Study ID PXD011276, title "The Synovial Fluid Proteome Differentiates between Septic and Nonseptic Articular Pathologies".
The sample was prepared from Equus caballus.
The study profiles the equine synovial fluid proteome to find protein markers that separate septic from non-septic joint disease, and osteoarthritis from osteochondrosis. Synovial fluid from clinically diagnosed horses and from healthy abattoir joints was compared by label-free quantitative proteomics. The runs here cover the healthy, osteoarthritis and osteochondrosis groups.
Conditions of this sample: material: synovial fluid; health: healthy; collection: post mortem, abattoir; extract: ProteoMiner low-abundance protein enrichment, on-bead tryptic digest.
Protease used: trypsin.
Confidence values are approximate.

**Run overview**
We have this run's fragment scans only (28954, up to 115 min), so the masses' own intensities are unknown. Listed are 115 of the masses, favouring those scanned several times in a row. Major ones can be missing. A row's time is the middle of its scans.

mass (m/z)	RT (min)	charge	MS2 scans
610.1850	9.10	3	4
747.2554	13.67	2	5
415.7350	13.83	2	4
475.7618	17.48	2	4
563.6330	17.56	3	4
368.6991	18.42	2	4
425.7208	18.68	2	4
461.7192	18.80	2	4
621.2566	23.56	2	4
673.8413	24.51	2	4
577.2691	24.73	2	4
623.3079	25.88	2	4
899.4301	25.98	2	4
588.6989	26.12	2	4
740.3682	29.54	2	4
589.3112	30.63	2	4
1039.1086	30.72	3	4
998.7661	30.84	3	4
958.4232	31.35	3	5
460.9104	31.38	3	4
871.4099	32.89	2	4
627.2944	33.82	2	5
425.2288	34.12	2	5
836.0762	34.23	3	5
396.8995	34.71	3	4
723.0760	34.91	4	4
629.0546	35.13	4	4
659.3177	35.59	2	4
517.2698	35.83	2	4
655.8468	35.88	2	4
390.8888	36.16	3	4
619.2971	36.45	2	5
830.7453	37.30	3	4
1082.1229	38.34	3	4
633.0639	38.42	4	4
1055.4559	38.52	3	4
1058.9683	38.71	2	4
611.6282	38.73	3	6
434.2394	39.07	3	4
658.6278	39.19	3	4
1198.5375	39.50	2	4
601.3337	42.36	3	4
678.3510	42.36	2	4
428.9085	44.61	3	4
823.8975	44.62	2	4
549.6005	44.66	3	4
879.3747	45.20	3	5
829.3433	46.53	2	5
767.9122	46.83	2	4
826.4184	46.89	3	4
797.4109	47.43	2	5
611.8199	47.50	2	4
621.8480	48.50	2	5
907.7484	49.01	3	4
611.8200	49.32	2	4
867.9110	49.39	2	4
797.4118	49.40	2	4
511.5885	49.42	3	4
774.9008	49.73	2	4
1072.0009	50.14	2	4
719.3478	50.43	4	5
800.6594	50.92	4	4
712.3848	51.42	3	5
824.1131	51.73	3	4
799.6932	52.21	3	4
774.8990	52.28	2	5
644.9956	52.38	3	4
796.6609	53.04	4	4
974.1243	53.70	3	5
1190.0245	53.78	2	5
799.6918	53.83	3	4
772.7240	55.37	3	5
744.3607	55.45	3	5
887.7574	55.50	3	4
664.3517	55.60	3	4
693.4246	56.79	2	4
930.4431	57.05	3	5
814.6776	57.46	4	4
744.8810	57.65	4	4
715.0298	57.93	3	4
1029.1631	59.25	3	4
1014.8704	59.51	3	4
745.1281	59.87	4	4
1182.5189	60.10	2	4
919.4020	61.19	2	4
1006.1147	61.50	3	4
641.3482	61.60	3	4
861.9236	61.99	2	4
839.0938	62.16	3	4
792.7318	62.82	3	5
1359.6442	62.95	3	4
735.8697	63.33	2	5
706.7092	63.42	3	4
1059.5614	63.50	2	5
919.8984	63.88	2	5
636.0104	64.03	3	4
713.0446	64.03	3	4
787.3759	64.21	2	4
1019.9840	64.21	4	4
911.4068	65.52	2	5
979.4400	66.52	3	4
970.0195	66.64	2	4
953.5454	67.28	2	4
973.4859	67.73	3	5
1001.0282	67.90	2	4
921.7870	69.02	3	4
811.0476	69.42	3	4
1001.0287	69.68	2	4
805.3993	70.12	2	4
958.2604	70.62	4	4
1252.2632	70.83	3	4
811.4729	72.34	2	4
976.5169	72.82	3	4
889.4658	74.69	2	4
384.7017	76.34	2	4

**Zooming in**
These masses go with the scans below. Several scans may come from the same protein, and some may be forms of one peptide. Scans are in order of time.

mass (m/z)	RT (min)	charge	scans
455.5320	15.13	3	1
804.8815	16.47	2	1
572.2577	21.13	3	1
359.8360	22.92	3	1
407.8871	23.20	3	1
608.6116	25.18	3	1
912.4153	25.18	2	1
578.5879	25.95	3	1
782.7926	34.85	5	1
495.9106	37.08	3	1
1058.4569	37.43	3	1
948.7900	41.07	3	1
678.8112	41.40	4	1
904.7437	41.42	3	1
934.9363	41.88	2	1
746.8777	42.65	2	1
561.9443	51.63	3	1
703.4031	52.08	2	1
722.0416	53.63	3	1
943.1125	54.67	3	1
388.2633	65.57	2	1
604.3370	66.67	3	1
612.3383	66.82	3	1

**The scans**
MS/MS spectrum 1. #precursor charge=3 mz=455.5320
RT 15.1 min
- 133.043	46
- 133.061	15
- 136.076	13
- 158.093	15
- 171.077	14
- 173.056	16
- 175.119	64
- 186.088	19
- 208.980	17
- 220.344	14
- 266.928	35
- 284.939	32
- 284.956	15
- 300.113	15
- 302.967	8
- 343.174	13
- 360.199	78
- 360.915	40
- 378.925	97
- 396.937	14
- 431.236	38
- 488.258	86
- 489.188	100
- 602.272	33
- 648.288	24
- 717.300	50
Top hit: C[Carbamidomethyl]RGDLDC[Carbamidomethyl]GAGQR [high, 99%]
Protein: WAP domain-containing protein (LOC102148710, A0A3Q2KWM2)
Assigned peaks:
m/z 489.188: b(4)
m/z 488.258: y(5)
m/z 360.199: y(3)
m/z 175.119: y(1)
m/z 717.300: b(6)
m/z 133.043: a(1)
m/z 431.236: y(4)
m/z 602.272: b(5)
m/z 648.288: y(6)
m/z 186.088: GQ internal
m/z 173.056: GD internal
m/z 300.113: b(2)-NH3
m/z 158.093: y(1)-NH3
m/z 343.174: y(3)-NH3

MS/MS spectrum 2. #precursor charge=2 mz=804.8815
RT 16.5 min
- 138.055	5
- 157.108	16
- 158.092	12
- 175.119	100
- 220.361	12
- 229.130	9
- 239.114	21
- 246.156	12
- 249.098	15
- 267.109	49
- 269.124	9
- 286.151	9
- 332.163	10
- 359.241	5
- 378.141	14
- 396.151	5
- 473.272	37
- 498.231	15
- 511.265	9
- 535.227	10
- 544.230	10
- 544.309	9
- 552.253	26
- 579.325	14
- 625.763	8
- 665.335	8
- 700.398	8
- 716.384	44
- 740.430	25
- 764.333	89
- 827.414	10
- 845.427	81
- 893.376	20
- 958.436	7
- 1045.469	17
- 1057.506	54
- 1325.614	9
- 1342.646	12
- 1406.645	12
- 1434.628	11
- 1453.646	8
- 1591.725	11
Top hit: HEERPDEHGYIAR [high, 99%]
Protein: Heat shock protein beta-6 (HSPB6, A0A3Q2HPI8)
Assigned peaks:
m/z 175.119: y(1)
m/z 764.333: b(6)
m/z 845.427: y(7)
m/z 1057.506: y(9)
m/z 267.109: b(2)
m/z 716.384: y(6)
m/z 552.253: b(4)
m/z 239.114: a(2)
m/z 893.376: b(7)
m/z 157.108: y(1)-H2O
m/z 498.231: ERPD internal
m/z 249.098: b(2)-H2O
m/z 378.141: b(3)-H2O
m/z 579.325: y(5)
m/z 246.156: y(2)
m/z 1342.646: y(11)
m/z 158.092: y(1)-NH3
m/z 1406.645: a(12)
m/z 1434.628: b(12)
m/z 535.227: b(4)-NH3
m/z 544.230: b(9)++
m/z 827.414: y(7)-H2O
m/z 286.151: ER internal
m/z 229.130: y(2)-NH3
m/z 1325.614: y(11)-NH3
m/z 625.763: b(10)++
m/z 359.241: y(3)
m/z 396.151: b(3)
Probably co-isolated: RPGAEPGHEGSTGHSYNQYSQR/3 at m/z 805.70, with b(5) 511.265, b(7) 665.335, y(7) 958.436, y(8) 1045.469

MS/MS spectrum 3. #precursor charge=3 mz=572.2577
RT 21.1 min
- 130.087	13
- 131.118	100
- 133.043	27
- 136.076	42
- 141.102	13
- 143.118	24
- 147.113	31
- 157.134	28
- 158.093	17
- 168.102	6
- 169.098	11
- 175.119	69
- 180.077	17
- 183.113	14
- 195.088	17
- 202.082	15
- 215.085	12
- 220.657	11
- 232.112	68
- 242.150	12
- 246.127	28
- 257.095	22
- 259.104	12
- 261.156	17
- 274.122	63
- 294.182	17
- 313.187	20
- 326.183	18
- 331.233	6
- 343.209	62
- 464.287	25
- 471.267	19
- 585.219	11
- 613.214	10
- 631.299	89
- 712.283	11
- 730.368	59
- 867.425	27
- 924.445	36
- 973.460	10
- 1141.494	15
Top hit: LC[Carbamidomethyl]VSNGC[Carbamidomethyl]GHVC[Carbamidomethyl]QPAR [high, 99%]
Protein: WAP domain-containing protein (LOC102148710, A0A3Q2KWM2)
Assigned peaks:
m/z 175.119: y(1)
m/z 274.122: b(2)
m/z 343.209: y(3)
m/z 730.368: y(6)
m/z 924.445: y(8)
m/z 246.127: a(2)
m/z 867.425: y(7)
m/z 133.043: Imm-C(cam)
m/z 471.267: y(4)
m/z 326.183: y(3)-NH3
m/z 195.088: GH internal
m/z 158.093: y(1)-NH3
m/z 1141.494: y(10)
m/z 202.082: SN internal
m/z 141.102: PA-CO internal
m/z 259.104: SNG internal
m/z 169.098: PA internal

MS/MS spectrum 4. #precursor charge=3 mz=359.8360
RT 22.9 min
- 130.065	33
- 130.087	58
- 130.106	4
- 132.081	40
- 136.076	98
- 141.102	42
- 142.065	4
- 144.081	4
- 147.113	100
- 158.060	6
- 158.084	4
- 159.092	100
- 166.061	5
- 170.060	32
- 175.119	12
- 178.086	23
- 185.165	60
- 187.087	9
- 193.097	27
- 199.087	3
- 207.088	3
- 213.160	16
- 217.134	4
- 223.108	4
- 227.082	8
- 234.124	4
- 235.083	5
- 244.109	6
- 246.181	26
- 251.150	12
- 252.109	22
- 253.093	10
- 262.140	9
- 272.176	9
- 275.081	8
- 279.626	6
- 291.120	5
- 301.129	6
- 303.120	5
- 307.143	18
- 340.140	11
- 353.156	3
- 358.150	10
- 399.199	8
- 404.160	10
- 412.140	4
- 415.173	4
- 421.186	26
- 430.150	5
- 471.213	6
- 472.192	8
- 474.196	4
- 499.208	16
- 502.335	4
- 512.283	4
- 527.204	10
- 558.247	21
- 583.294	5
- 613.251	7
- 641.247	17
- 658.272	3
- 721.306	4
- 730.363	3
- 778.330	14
Top hit: LWGYHNC[Carbamidomethyl]K [high, 99%]
Protein: CD5 molecule like (CD5L, A0A9L0TP99)
Assigned peaks:
m/z 159.092: Imm-W
m/z 147.113: y(1)
m/z 136.076: Imm-Y
m/z 130.087: y(1)-NH3
m/z 421.186: y(3)
m/z 252.109: HN internal
m/z 558.247: y(4)
m/z 307.143: y(2)
m/z 778.330: y(6)
m/z 404.160: y(3)-NH3
m/z 358.150: GYH internal
m/z 272.176: a(2)
m/z 275.081: NC[Carbamidomethyl] internal
m/z 472.192: GYHN internal
m/z 279.626: y(4)++
m/z 301.129: YH internal
m/z 244.109: WG internal
m/z 415.173: YHN internal
m/z 474.196: y(7)-NH3++
m/z 412.140: HNC[Carbamidomethyl] internal
m/z 721.306: y(5)

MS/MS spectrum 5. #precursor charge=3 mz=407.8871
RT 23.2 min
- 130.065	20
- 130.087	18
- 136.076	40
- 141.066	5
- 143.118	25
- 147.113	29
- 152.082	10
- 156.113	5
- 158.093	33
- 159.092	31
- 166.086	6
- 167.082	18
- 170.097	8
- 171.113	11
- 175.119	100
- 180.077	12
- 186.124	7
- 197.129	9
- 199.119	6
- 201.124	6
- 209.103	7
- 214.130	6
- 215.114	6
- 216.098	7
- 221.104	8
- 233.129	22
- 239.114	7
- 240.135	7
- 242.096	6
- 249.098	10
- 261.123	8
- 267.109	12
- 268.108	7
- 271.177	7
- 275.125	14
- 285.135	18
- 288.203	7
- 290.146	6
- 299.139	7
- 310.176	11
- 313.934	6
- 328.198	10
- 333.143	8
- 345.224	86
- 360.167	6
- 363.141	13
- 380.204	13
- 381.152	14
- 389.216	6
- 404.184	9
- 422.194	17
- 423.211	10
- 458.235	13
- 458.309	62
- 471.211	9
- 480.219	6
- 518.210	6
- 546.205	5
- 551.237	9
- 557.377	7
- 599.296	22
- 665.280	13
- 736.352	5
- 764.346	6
Top hit: FHHENVIGIR [high, 99%]
Protein: a variant or close relative of Mitogen-activated protein kinase (MAPK1, A0A9L0TEM9)
Assigned peaks:
m/z 175.119: y(1)
m/z 345.224: y(3)
m/z 458.309: y(4)
m/z 158.093: y(1)-NH3
m/z 143.118: IG-CO internal
m/z 285.135: b(2)
m/z 422.194: b(3)
m/z 275.125: HH internal
m/z 381.152: HEN internal
m/z 665.280: b(5)
m/z 363.141: HEN-H2O internal
m/z 267.109: HE internal
m/z 171.113: IG internal
m/z 328.198: y(3)-NH3
m/z 249.098: HE-H2O internal
m/z 404.184: b(3)-H2O
m/z 551.237: b(4)
m/z 333.143: b(5)++
m/z 288.203: y(2)
m/z 557.377: y(5)
m/z 271.177: y(2)-NH3
m/z 239.114: HE-CO internal
m/z 764.346: b(6)
m/z 518.210: HHEN internal
m/z 480.219: HENV internal
m/z 736.352: a(6)

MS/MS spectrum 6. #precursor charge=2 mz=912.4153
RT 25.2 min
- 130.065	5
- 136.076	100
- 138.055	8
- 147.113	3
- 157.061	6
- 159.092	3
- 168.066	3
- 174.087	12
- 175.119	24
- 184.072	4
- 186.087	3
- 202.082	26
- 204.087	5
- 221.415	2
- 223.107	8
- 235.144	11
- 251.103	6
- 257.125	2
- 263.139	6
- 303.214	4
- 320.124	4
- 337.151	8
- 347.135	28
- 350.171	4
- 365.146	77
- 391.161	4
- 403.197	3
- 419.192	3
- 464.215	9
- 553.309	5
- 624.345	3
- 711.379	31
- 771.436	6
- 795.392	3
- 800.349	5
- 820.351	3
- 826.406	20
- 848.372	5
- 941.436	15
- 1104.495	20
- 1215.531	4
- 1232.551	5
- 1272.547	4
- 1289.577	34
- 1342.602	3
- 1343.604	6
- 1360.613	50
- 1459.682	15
Top hit: NSYVAGQYDDSASYKR [high, 99%]
Protein: Glucose-6-phosphate 1-dehydrogenase (G6PD, F7DMG5)
Assigned peaks:
m/z 136.076: Imm-Y
m/z 365.146: b(3)
m/z 1360.613: y(12)
m/z 1289.577: y(11)
m/z 711.379: y(6)
m/z 347.135: b(3)-H2O
m/z 202.082: b(2)
m/z 175.119: y(1)
m/z 826.406: y(7)
m/z 1104.495: y(9)
m/z 941.436: y(8)
m/z 1459.682: y(13)
m/z 174.087: a(2)
m/z 235.144: YV-CO internal
m/z 464.215: b(4)
m/z 223.107: SY-CO internal
m/z 337.151: a(3)
m/z 251.103: SY internal
m/z 263.139: YV internal
m/z 1232.551: y(10)
m/z 553.309: y(4)
m/z 303.214: y(2)
m/z 1215.531: y(10)-NH3
m/z 184.072: b(2)-H2O
m/z 1272.547: y(11)-NH3
m/z 350.171: SYV internal
m/z 1342.602: y(12)-H2O
m/z 624.345: y(5)
m/z 186.087: GQ internal
m/z 257.125: AGQ internal

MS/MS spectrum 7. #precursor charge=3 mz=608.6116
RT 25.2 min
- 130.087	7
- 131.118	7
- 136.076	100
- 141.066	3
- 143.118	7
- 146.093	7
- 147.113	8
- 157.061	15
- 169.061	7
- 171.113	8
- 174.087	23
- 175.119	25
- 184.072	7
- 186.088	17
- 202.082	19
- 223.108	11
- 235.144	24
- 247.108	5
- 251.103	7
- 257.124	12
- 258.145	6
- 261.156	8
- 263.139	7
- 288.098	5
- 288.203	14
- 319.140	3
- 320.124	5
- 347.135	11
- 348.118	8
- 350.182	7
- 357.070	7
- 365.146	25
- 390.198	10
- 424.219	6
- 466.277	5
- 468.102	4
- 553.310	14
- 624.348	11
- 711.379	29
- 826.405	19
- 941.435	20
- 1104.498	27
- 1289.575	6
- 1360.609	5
The same neutral mass as scan 6, in a different charge state and at about the same time. Shared peaks include scan 6's y(4), y(5), y(6), y(7), y(8), y(9), y(11) and y(12).
Top hit: NSYVAGQYDDSASYKR [high, 99%]
Protein: Glucose-6-phosphate 1-dehydrogenase (G6PD, F7DMG5)
Assigned peaks:
m/z 136.076: Imm-Y
m/z 711.379: y(6)
m/z 1104.498: y(9)
m/z 365.146: b(3)
m/z 175.119: y(1)
m/z 235.144: YV-CO internal
m/z 174.087: a(2)
m/z 941.435: y(8)
m/z 826.405: y(7)
m/z 202.082: b(2)
m/z 186.088: GQ internal
m/z 553.310: y(4)
m/z 257.124: AGQ internal
m/z 347.135: b(3)-H2O
m/z 223.108: SY-CO internal
m/z 624.348: y(5)
m/z 171.113: VA internal
m/z 348.118: b(3)-NH3
m/z 251.103: SY internal
m/z 184.072: b(2)-H2O
m/z 143.118: VA-CO internal
m/z 263.139: YV internal
m/z 1289.575: y(11)
m/z 1360.609: y(12)
m/z 466.277: y(3)

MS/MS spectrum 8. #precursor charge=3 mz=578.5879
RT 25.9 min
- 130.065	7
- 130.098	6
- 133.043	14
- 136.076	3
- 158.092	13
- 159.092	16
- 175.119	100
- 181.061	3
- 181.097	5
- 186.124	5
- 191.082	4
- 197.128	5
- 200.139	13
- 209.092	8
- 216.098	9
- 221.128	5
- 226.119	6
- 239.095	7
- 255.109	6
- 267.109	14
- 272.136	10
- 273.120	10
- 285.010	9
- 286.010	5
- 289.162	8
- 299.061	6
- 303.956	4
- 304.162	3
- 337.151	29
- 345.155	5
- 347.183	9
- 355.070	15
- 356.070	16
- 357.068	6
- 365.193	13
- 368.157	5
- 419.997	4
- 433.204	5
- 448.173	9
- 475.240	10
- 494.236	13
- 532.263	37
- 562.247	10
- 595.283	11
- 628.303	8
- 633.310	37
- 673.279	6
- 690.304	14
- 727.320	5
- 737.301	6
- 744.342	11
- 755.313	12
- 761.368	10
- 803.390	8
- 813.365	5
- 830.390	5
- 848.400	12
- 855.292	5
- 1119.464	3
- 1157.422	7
Top hit: NIHETC[Carbamidomethyl]MSQTGWNR [high, 99%]
Protein: Glucose-6-phosphate 1-dehydrogenase (G6PD, F7DMG5)
Assigned peaks:
m/z 175.119: y(1)
m/z 532.263: y(4)
m/z 633.310: y(5)
m/z 159.092: Imm-W
m/z 267.109: HE internal
m/z 133.043: Imm-C(cam)
m/z 200.139: a(2)
m/z 365.193: b(3)
m/z 158.092: y(1)-NH3
m/z 494.236: b(4)
m/z 848.400: y(7)
m/z 755.313: b(6)
m/z 744.342: y(6)-NH3
m/z 595.283: b(5)
m/z 272.136: y(2)-NH3
m/z 761.368: y(6)
m/z 475.240: y(3)
m/z 216.098: SQ internal
m/z 347.183: b(3)-H2O
m/z 289.162: y(2)
m/z 737.301: b(6)-H2O
m/z 345.155: TGW internal
m/z 727.320: a(6)
m/z 368.157: HET internal
m/z 830.390: y(7)-H2O

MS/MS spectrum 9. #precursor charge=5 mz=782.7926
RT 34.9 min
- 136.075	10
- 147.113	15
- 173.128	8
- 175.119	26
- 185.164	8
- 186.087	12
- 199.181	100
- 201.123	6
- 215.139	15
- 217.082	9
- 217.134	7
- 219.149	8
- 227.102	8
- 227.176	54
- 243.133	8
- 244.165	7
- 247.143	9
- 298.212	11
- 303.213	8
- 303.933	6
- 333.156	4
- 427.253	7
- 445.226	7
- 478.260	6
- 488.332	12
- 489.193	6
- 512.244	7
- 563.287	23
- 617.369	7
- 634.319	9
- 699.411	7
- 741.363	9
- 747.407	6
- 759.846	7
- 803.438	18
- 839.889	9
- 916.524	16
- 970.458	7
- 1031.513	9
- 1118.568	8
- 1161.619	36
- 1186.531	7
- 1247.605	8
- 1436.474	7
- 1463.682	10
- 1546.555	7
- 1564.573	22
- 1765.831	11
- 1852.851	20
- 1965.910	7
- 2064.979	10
Top hit: LIAASSRPNQASSEGQFVVLSSSQSEESDLGEEGKKR picked at isotope +2 [medium, 80%]
Protein: DCC-interacting protein 13-alpha (APPL1, F6PPE5), if the peptide is right
Assigned peaks:
m/z 199.181: a(2)
m/z 227.176: b(2)
m/z 175.119: y(1)
m/z 1852.851: y(17)
m/z 803.438: y(7)
m/z 916.524: y(8)
m/z 186.087: GQ internal
m/z 488.332: y(4)
m/z 1765.831: y(16)
m/z 298.212: b(3)
m/z 2064.979: y(19)
m/z 1463.682: y(13)
m/z 217.082: SE internal
m/z 839.889: y(15)++
m/z 247.143: FV internal
m/z 1118.568: y(10)
m/z 1247.605: y(11)
m/z 303.213: y(2)
m/z 219.149: FV-CO internal
m/z 173.128: LS-CO internal
m/z 617.369: y(5)
m/z 1965.910: y(18)
m/z 699.411: b(7)
m/z 201.123: LS internal
m/z 333.156: GQF internal

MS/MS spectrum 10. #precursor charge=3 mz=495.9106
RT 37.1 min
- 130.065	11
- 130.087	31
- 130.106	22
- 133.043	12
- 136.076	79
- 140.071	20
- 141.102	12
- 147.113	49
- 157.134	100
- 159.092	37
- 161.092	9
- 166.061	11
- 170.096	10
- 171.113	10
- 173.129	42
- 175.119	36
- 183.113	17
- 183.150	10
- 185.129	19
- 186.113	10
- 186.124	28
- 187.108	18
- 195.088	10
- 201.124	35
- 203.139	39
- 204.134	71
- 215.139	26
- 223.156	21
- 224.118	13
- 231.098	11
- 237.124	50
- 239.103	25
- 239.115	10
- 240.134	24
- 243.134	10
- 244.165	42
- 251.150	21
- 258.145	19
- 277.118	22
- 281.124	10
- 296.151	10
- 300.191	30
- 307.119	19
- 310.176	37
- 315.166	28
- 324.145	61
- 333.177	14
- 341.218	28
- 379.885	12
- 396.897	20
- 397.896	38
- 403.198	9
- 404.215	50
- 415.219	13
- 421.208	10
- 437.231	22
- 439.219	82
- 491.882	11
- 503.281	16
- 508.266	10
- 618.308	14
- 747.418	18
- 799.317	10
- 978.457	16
Top hit: ALWHLSC[Carbamidomethyl]DVAEGK [high, 99%]
Protein: Glycogen debranching enzyme (AGL, A8BQB4)
Assigned peaks:
m/z 157.134: a(2)
m/z 204.134: y(2)
m/z 404.215: y(4)
m/z 147.113: y(1)
m/z 159.092: Imm-W
m/z 130.087: y(1)-NH3
m/z 315.166: y(3)-H2O
m/z 186.124: y(2)-H2O
m/z 437.231: LWH internal
m/z 185.129: b(2)
m/z 187.108: y(2)-NH3
m/z 503.281: y(5)
m/z 978.457: y(9)
m/z 618.308: y(6)
m/z 333.177: y(3)
m/z 133.043: Imm-C(cam)
m/z 508.266: b(4)

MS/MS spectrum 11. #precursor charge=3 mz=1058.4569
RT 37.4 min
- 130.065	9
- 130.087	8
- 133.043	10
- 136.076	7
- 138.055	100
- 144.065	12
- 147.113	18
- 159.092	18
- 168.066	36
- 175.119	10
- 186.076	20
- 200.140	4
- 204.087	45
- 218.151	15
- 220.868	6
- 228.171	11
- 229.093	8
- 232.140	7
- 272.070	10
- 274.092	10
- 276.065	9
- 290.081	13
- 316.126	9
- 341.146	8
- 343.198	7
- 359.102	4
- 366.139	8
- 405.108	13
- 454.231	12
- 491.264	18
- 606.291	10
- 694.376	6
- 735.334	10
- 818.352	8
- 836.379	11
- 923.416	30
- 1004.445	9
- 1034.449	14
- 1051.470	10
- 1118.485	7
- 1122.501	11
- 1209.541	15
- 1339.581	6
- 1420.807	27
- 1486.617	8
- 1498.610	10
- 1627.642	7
Top hit: VKC[Carbamidomethyl]DEWSVNSGGNIEC[Carbamidomethyl]ESAQSTEDC[Carbamidomethyl]IAK [high, 99%]
Protein: Serotransferrin (TF, P27425)
Assigned peaks:
m/z 923.416: y(8)
m/z 147.113: y(1)
m/z 159.092: Imm-W
m/z 491.264: y(4)
m/z 1209.541: y(11)
m/z 218.151: y(2)
m/z 1034.449: y(9)-NH3
m/z 405.108: C[Carbamidomethyl]DE internal
m/z 836.379: y(7)
m/z 1122.501: y(10)
m/z 228.171: b(2)
m/z 1051.470: y(9)
m/z 133.043: Imm-C(cam)
m/z 1498.610: y(13)
m/z 735.334: y(6)
m/z 606.291: y(5)
m/z 1004.445: b(8)
m/z 316.126: NSGG internal
m/z 818.352: b(6)
m/z 130.087: y(1)-NH3
m/z 229.093: GGN internal
m/z 1627.642: y(14)
m/z 1118.485: b(9)
m/z 200.140: y(2)-H2O

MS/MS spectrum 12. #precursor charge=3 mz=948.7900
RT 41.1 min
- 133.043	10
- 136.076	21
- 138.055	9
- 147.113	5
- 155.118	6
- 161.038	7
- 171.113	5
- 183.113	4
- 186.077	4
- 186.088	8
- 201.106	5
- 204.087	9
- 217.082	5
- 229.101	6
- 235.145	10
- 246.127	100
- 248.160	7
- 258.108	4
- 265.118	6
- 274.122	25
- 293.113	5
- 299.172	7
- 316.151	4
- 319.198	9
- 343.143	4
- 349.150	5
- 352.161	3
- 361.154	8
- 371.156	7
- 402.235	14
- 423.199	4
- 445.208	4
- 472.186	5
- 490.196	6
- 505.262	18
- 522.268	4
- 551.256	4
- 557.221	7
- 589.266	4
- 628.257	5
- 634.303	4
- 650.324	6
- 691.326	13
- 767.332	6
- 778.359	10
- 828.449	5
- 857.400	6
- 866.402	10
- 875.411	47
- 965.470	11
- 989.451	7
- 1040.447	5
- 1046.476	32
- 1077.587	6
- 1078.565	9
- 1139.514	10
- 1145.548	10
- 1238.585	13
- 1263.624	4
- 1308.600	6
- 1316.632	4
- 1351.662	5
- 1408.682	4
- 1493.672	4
Top hit: C[Carbamidomethyl]ISEVQADHVVLGQYVGNPSGEGEATK [high, 99%]
Protein: Glucose-6-phosphate 1-dehydrogenase (G6PD, F7DMG5)
Assigned peaks:
m/z 246.127: a(2)
m/z 875.411: y(9)
m/z 1046.476: y(11)
m/z 274.122: b(2)
m/z 136.076: Imm-Y
m/z 505.262: y(5)
m/z 1238.585: b(11)
m/z 691.326: y(7)
m/z 133.043: a(1)
m/z 1139.514: b(10)
m/z 778.359: y(8)
m/z 1145.548: y(12)
m/z 319.198: y(3)
m/z 361.154: b(3)
m/z 186.088: GQ internal
m/z 299.172: VQA internal
m/z 248.160: y(2)
m/z 371.156: PSGE internal
m/z 557.221: PSGEGE internal
m/z 989.451: y(10)
m/z 490.196: b(4)
m/z 1308.600: y(13)
m/z 857.400: y(9)-H2O
m/z 171.113: LG internal
m/z 147.113: y(1)
m/z 1040.447: b(9)
m/z 472.186: b(4)-H2O
m/z 217.082: SE internal
m/z 1351.662: b(12)
m/z 349.150: GQY internal
m/z 589.266: b(5)
m/z 258.108: GEA internal
m/z 343.143: b(3)-H2O
m/z 316.151: SEV internal
m/z 634.303: y(6)
m/z 423.199: ADHV internal
m/z 1408.682: b(13)
m/z 352.161: DHV internal

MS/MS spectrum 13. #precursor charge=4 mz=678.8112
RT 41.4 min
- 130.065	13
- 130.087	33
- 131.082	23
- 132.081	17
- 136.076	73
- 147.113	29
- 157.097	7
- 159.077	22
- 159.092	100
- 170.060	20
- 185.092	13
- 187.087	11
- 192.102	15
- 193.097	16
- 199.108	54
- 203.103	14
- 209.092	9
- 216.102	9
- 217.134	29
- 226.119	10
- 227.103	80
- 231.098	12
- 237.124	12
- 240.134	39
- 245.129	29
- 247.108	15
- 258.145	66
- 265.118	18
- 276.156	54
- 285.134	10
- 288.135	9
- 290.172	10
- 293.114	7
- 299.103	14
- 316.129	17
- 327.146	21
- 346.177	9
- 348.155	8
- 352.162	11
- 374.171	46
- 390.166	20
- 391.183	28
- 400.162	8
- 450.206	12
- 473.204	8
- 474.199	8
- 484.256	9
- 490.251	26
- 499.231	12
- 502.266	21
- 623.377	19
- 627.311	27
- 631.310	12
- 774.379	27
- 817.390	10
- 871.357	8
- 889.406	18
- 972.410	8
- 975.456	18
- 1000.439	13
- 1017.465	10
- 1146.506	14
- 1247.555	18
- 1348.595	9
Top hit: GTWEKPFEPEYTTEQDFHVDEK [high, 99%]
Protein: Alpha-1-antiproteinase 2 (P38029)
Assigned peaks:
m/z 159.092: Imm-W
m/z 227.103: EP internal
m/z 136.076: Imm-Y
m/z 258.145: y(2)-H2O
m/z 199.108: EP-CO internal
m/z 276.156: y(2)
m/z 374.171: PFE internal
m/z 130.087: y(1)-NH3
m/z 147.113: y(1)
m/z 245.129: PF internal
m/z 217.134: PF-CO internal
m/z 391.183: y(3)
m/z 627.311: y(5)
m/z 774.379: y(6)
m/z 490.251: y(4)
m/z 131.082: a(2)
m/z 159.077: b(2)
m/z 502.266: EKPF internal
m/z 327.146: b(3)-H2O
m/z 390.166: PEY internal
m/z 889.406: y(7)
m/z 265.118: YT internal
m/z 1247.555: y(10)
m/z 975.456: b(8)
m/z 316.129: WE internal
m/z 247.108: YT-H2O internal
m/z 203.103: TT internal
m/z 1146.506: y(9)
m/z 1000.439: y(8)-NH3
m/z 185.092: TT-H2O internal
m/z 237.124: YT-CO internal
m/z 499.231: DFHV internal
m/z 450.206: y(11)+++
m/z 231.098: TE internal
m/z 352.162: HVD internal
m/z 187.087: y(3)-H2O++
m/z 1017.465: y(8)
m/z 285.134: FH internal
m/z 1348.595: y(11)
m/z 209.092: EP-H2O internal
m/z 288.135: TW internal
m/z 474.199: b(4)
m/z 400.162: DFH internal
m/z 293.114: EY internal

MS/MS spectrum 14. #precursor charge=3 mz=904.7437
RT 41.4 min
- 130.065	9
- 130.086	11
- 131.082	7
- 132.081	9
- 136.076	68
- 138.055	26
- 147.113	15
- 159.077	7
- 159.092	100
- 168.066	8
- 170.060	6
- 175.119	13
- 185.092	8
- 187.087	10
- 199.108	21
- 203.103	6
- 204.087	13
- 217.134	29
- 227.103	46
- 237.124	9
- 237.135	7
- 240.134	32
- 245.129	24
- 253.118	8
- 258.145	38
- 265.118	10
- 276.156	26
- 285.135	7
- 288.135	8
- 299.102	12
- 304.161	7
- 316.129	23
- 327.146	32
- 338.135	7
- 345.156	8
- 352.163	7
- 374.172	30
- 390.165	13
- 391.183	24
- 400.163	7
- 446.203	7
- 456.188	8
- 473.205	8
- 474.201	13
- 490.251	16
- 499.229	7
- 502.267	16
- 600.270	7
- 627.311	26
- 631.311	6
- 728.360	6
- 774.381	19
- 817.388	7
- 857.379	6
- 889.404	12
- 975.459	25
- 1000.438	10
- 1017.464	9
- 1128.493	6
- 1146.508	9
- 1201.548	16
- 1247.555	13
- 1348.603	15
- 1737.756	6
Same neutral mass as scan 13, at another charge and at about the same time. Recurring here: scan 13's y(4), y(5), y(6), y(7), y(8), y(9), y(10) and y(11).
Top hit: GTWEKPFEPEYTTEQDFHVDEK [high, 99%]
Protein: Alpha-1-antiproteinase 2 (P38029)
Assigned peaks:
m/z 159.092: Imm-W
m/z 136.076: Imm-Y
m/z 227.103: EP internal
m/z 258.145: y(2)-H2O
m/z 327.146: b(3)-H2O
m/z 374.172: PFE internal
m/z 217.134: PF-CO internal
m/z 627.311: y(5)
m/z 276.156: y(2)
m/z 975.459: b(8)
m/z 391.183: y(3)
m/z 245.129: PF internal
m/z 316.129: WE internal
m/z 199.108: EP-CO internal
m/z 774.381: y(6)
m/z 1201.548: b(10)
m/z 502.267: EKPF internal
m/z 490.251: y(4)
m/z 1348.603: y(11)
m/z 147.113: y(1)
m/z 390.165: PEY internal
m/z 1247.555: y(10)
m/z 474.201: b(4)
m/z 889.404: y(7)
m/z 130.086: y(1)-NH3
m/z 265.118: YT internal
m/z 1000.438: y(8)-NH3
m/z 237.124: YT-CO internal
m/z 1146.508: y(9)
m/z 1017.464: y(8)
m/z 185.092: TT-H2O internal
m/z 456.188: b(4)-H2O
m/z 345.156: b(3)
m/z 288.135: TW internal
m/z 446.203: a(4)
m/z 499.229: DFHV internal
m/z 352.163: HVD internal
m/z 600.270: PFEPE internal
m/z 159.077: b(2)
m/z 285.135: FH internal
m/z 237.135: HV internal
m/z 131.082: a(2)
m/z 400.163: DFH internal
m/z 203.103: TT internal
m/z 1737.756: y(14)
m/z 1128.493: y(9)-H2O

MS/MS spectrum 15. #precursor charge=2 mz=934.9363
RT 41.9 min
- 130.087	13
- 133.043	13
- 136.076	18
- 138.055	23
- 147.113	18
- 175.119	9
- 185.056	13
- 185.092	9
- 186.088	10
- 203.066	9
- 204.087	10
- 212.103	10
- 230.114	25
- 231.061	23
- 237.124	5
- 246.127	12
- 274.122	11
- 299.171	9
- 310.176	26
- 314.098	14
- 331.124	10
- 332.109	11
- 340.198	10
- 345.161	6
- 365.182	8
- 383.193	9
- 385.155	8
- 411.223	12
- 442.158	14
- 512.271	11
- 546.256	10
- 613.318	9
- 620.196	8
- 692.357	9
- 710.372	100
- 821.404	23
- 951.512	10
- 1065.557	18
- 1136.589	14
Top hit: DDTQC[Carbamidomethyl]LANLQPTTTYK [high, 99%]
Protein: Serotransferrin (TF, P27425)
Assigned peaks:
m/z 710.372: y(6)
m/z 310.176: y(2)
m/z 230.114: TQ internal
m/z 821.404: y(7)-NH3
m/z 231.061: b(2)
m/z 1065.557: y(9)
m/z 147.113: y(1)
m/z 136.076: Imm-Y
m/z 1136.589: y(10)
m/z 442.158: b(4)-H2O
m/z 314.098: b(3)-H2O
m/z 133.043: Imm-C(cam)
m/z 130.087: y(1)-NH3
m/z 411.223: y(3)
m/z 246.127: C[Carbamidomethyl]L-CO internal
m/z 512.271: y(4)
m/z 332.109: b(3)
m/z 274.122: C[Carbamidomethyl]L internal
m/z 212.103: TQ-H2O internal
m/z 951.512: y(8)
m/z 186.088: AN internal
m/z 692.357: y(6)-H2O
m/z 203.066: a(2)
m/z 299.171: LAN internal
m/z 613.318: y(5)
m/z 620.196: b(5)
m/z 345.161: C[Carbamidomethyl]LA internal

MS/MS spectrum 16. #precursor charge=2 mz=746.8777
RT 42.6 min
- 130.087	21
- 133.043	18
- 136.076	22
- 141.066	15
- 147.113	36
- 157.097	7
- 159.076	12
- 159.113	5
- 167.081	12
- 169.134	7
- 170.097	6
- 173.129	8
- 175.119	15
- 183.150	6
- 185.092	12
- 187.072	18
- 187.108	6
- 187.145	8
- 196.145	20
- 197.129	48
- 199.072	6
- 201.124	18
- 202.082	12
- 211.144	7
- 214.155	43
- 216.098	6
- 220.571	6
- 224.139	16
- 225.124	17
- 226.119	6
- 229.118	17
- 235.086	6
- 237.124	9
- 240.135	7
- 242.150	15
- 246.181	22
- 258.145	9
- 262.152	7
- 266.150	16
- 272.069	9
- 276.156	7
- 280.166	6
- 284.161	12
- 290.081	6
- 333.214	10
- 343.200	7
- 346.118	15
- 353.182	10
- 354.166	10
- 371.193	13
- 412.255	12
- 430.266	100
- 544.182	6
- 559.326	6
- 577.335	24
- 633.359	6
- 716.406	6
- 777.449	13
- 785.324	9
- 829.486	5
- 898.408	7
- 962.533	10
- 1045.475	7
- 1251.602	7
Top hit: QLEC[Carbamidomethyl]GQSLFPSVK [high, 99%]
Protein: CD5 molecule like (CD5L, A0A9L0TP99)
Assigned peaks:
m/z 430.266: y(4)
m/z 214.155: a(2)
m/z 147.113: y(1)
m/z 577.335: y(5)
m/z 246.181: y(2)
m/z 130.087: y(1)-NH3
m/z 133.043: Imm-C(cam)
m/z 201.124: SL internal
m/z 225.124: b(2)-NH3
m/z 266.150: PSV-H2O internal
m/z 224.139: b(2)-H2O
m/z 346.118: C[Carbamidomethyl]GQ internal
m/z 242.150: b(2)
m/z 777.449: y(7)
m/z 371.193: b(3)
m/z 284.161: PSV internal
m/z 167.081: PS-H2O internal
m/z 185.092: PS internal
m/z 412.255: y(4)-H2O
m/z 962.533: y(9)
m/z 333.214: y(3)
m/z 354.166: b(3)-NH3
m/z 353.182: b(3)-H2O
m/z 785.324: b(7)-H2O
m/z 272.069: EC[Carbamidomethyl]-H2O internal
m/z 173.129: SL-CO internal
m/z 1251.602: y(11)
m/z 1045.475: b(9)-H2O
m/z 898.408: b(8)-H2O
m/z 343.200: a(3)
m/z 157.097: PS-CO internal
m/z 187.108: SV internal
m/z 559.326: y(5)-H2O
m/z 290.081: EC[Carbamidomethyl] internal
m/z 216.098: QS internal
m/z 159.113: SV-CO internal

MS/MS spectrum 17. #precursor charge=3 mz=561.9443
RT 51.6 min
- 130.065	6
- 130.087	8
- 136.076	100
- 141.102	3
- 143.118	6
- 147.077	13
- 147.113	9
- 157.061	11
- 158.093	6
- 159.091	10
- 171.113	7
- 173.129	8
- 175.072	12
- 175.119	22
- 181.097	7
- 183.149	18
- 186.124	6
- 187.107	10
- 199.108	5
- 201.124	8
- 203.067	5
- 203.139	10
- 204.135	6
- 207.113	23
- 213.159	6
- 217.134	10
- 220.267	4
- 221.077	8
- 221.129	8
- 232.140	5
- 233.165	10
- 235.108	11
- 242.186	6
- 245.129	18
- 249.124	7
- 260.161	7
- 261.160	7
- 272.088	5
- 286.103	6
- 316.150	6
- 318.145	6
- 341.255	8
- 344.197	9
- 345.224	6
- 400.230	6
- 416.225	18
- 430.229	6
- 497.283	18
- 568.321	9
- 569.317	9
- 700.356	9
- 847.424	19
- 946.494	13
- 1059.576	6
Top hit: SSDSTFLVFMSHGIR [high, 99%]
Protein: Caspase-1 (CASP1, Q9TV13)
Assigned peaks:
m/z 175.119: y(1)
m/z 847.424: y(7)
m/z 147.077: a(2)
m/z 946.494: y(8)
m/z 175.072: b(2)
m/z 157.061: b(2)-H2O
m/z 569.317: y(5)
m/z 700.356: y(6)
m/z 158.093: y(1)-NH3
m/z 1059.576: y(9)
m/z 345.224: y(3)
m/z 272.088: b(3)-H2O

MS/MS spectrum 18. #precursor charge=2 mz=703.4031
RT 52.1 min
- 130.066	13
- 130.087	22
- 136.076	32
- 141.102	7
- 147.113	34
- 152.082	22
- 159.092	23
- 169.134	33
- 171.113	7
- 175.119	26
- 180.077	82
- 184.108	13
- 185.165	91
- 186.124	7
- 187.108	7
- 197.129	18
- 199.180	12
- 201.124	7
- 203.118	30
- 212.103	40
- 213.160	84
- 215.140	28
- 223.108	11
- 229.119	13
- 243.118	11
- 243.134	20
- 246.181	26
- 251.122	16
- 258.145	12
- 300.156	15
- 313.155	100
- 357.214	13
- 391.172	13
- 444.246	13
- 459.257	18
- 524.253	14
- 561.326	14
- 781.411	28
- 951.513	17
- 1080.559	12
Top hit: VLLEGLGYSVEVK [high, 99%]
Protein: Caspase-1 (CASP1, Q9TV13)
Assigned peaks:
m/z 185.165: a(2)
m/z 213.160: b(2)
m/z 147.113: y(1)
m/z 136.076: Imm-Y
m/z 781.411: y(7)
m/z 246.181: y(2)
m/z 130.087: y(1)-NH3
m/z 951.513: y(9)
m/z 300.156: LEG internal
m/z 561.326: y(5)
m/z 357.214: y(3)-H2O
m/z 1080.559: y(10)

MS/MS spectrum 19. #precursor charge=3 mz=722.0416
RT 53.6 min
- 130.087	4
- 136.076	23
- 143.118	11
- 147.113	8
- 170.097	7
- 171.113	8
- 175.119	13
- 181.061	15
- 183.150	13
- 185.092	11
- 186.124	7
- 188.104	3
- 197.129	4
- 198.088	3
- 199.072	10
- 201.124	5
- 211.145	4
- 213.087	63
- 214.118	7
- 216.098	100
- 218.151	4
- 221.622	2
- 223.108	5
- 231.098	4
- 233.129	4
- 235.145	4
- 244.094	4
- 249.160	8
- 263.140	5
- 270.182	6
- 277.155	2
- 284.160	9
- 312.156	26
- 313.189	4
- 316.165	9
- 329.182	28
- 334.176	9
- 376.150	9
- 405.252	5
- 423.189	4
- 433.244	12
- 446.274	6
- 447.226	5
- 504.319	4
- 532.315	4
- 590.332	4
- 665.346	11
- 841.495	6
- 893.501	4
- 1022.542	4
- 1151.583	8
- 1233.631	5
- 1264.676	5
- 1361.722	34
Top hit: SQLYPDVPIEEFRPFQAK [high, 99%]
Protein: COMM domain-containing protein 1 (COMMD1, A0A9L0RBV5)
Assigned peaks:
m/z 216.098: b(2)
m/z 213.087: PD internal
m/z 1361.722: y(11)
m/z 329.182: b(3)
m/z 312.156: b(3)-NH3
m/z 136.076: Imm-Y
m/z 183.150: PI-CO internal
m/z 185.092: PD-CO internal
m/z 199.072: b(2)-NH3
m/z 376.150: YPD internal
m/z 147.113: y(1)
m/z 249.160: LY-CO internal
m/z 1151.583: y(9)
m/z 1264.676: y(10)
m/z 201.124: y(2)-NH3
m/z 130.087: y(1)-NH3
m/z 218.151: y(2)
m/z 590.332: y(5)
m/z 1022.542: y(8)
m/z 197.129: VP internal
m/z 893.501: y(7)
m/z 211.145: PI internal
m/z 188.104: a(2)
m/z 198.088: b(2)-H2O
m/z 277.155: LY internal

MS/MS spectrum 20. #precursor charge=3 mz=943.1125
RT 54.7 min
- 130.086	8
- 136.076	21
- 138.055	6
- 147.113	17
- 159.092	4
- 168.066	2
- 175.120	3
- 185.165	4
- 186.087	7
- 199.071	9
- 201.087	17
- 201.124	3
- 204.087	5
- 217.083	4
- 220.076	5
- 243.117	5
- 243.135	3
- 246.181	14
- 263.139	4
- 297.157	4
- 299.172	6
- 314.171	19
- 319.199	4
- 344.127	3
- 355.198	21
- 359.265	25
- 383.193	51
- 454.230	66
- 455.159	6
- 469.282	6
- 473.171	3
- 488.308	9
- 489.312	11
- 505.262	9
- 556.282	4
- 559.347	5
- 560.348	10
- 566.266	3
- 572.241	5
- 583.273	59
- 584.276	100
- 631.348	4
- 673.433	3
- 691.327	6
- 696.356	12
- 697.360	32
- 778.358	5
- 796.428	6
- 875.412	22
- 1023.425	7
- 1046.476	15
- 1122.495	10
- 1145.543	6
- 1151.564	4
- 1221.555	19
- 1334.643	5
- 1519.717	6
Compared with scan 12, the neutral mass is about 17.03 Da lighter. Shared peaks include that scan's y(1), y(3), y(5), y(7), y(8), y(9), y(11) and y(12). Shifted by that mass: scan 12's b(3) to 344.127, b(4) to 473.171, b(5) to 572.241, b(9) to 1023.425, b(10) to 1122.495.
Top hit: C[Pyro-carbamidomethyl]ISEVQADHVVLGQYVGNPSGEGEATK [medium, 70%]
Protein: Glucose-6-phosphate 1-dehydrogenase (G6PD, F7DMG5), if the peptide is right
Assigned peaks:
m/z 875.412: y(9)
m/z 136.076: Imm-Y
m/z 1221.555: b(11)
m/z 147.113: y(1)
m/z 1046.476: y(11)
m/z 1122.495: b(10)
m/z 505.262: y(5)
m/z 130.086: y(1)-NH3
m/z 1023.425: b(9)
m/z 1519.717: b(14)
m/z 455.159: b(4)-H2O
m/z 299.172: VQA internal
m/z 1145.543: y(12)
m/z 691.327: y(7)
m/z 1334.643: b(12)
m/z 572.241: b(5)
m/z 778.358: y(8)
m/z 319.199: y(3)
m/z 344.127: b(3)
m/z 473.171: b(4)

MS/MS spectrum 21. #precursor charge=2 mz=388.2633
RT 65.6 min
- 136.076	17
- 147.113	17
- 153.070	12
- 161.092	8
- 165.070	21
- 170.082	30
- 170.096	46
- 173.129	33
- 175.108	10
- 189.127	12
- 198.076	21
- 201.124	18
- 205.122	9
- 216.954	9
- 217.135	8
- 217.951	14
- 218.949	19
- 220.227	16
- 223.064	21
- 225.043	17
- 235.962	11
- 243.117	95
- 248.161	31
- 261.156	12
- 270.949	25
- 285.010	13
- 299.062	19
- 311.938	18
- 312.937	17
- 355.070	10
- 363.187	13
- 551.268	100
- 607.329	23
Top hit: not identified

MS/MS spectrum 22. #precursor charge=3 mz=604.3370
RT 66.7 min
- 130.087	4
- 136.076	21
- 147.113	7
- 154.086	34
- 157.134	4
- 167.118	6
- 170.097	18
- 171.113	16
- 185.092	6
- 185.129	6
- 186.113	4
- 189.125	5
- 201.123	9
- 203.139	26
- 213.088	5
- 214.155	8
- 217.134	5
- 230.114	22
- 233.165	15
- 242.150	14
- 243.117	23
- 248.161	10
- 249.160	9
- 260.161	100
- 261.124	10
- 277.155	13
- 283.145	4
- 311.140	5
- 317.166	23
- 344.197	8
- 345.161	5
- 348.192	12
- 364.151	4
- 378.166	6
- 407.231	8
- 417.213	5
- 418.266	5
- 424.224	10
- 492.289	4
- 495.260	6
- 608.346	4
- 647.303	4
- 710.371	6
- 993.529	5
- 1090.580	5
Top hit: LFYLALPPSVYEAVTK [high, 98%]
Protein: Glucose-6-phosphate 1-dehydrogenase (G6PD, F7DMG5)
Assigned peaks:
m/z 136.076: Imm-Y
m/z 233.165: a(2)
m/z 248.161: y(2)
m/z 424.224: b(3)
m/z 201.123: y(4)-NH3++
m/z 147.113: y(1)
m/z 710.371: y(6)
m/z 993.529: y(9)
m/z 1090.580: y(10)
m/z 418.266: y(4)
m/z 608.346: b(5)
m/z 130.087: y(1)-NH3

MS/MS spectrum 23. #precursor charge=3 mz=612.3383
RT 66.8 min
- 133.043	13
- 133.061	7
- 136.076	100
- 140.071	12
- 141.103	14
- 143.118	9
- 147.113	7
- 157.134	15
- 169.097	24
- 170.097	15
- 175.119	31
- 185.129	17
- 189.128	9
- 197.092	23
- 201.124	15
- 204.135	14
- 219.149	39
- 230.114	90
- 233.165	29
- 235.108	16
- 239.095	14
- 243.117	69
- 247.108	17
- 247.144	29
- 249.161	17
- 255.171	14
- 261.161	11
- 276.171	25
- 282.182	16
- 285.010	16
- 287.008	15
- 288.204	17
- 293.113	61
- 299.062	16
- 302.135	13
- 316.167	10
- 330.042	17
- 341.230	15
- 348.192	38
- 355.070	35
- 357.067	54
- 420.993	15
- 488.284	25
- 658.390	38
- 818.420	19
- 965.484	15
Top hit: LAYLQPALFC[Carbamidomethyl]GLAELR [high, 99%]
Protein: Insulin-like growth factor-binding protein complex acid labile subunit (IGFALS, A0A3Q2LBE4)
Assigned peaks:
m/z 136.076: Imm-Y
m/z 348.192: b(3)
m/z 658.390: y(6)
m/z 175.119: y(1)
m/z 488.284: y(4)
m/z 818.420: y(7)
m/z 288.204: y(2)
m/z 185.129: b(2)
m/z 282.182: PAL internal
m/z 965.484: y(8)
m/z 157.134: a(2)
m/z 133.043: Imm-C(cam)

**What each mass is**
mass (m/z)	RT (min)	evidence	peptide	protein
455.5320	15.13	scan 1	C[Carbamidomethyl]RGDLDC[Carbamidomethyl]GAGQR	WAP domain-containing protein (A0A3Q2KWM2)
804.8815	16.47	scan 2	HEERPDEHGYIAR	HSPB6
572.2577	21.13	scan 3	LC[Carbamidomethyl]VSNGC[Carbamidomethyl]GHVC[Carbamidomethyl]QPAR	WAP domain-containing protein (A0A3Q2KWM2)
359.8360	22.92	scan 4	LWGYHNC[Carbamidomethyl]K	CD5L
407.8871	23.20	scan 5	FHHENVIGIR	a variant or close relative of MAPK1
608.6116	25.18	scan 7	NSYVAGQYDDSASYKR	G6PD
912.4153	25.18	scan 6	NSYVAGQYDDSASYKR	G6PD
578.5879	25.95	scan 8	NIHETC[Carbamidomethyl]MSQTGWNR	G6PD
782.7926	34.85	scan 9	LIAASSRPNQASSEGQFVVLSSSQSEESDLGEEGKKR picked at isotope +2 (uncertain)	APPL1, if the peptide is right
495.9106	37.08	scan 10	ALWHLSC[Carbamidomethyl]DVAEGK	AGL
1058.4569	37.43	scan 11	VKC[Carbamidomethyl]DEWSVNSGGNIEC[Carbamidomethyl]ESAQSTEDC[Carbamidomethyl]IAK	TF
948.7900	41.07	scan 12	C[Carbamidomethyl]ISEVQADHVVLGQYVGNPSGEGEATK	G6PD
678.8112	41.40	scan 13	GTWEKPFEPEYTTEQDFHVDEK	Alpha-1-antiproteinase 2 (P38029)
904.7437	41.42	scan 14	GTWEKPFEPEYTTEQDFHVDEK	Alpha-1-antiproteinase 2 (P38029)
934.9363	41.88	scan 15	DDTQC[Carbamidomethyl]LANLQPTTTYK	TF
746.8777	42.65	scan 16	QLEC[Carbamidomethyl]GQSLFPSVK	CD5L
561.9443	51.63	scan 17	SSDSTFLVFMSHGIR	CASP1
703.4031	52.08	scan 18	VLLEGLGYSVEVK	CASP1
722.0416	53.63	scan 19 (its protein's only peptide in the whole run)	SQLYPDVPIEEFRPFQAK	COMMD1 (rests on one peptide)
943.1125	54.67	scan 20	C[Pyro-carbamidomethyl]ISEVQADHVVLGQYVGNPSGEGEATK (uncertain)	G6PD, if the peptide is right
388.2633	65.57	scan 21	not assigned	-
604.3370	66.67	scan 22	LFYLALPPSVYEAVTK	G6PD
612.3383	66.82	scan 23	LAYLQPALFC[Carbamidomethyl]GLAELR	IGFALS

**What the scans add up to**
- Scans 1 and 3: 2 peptides of WAP domain-containing protein (LOC102148710, A0A3Q2KWM2). These scans cover residues 39-50 and 86-100 of its 162 residues.
- Scans 4 and 16: 2 peptides of CD5 molecule like (CD5L, A0A9L0TP99). These scans cover residues 318-330 and 363-370 of its 389 residues.
- Scans 6, 7, 8, 12 and 22: 4 peptides of Glucose-6-phosphate 1-dehydrogenase (G6PD, F7DMG5). These scans cover residues 145-160, 177-206 and 334-360 of its 555 residues. Scan 20 may belong here too.
- Scans 11 and 15: 2 peptides of Serotransferrin (TF, P27425). These scans cover residues 374-401 and 660-675 of its 706 residues.
- Scans 17 and 18: 2 peptides of Caspase-1 (CASP1, Q9TV13). These scans cover residues 192-204 and 227-241 of its 405 residues.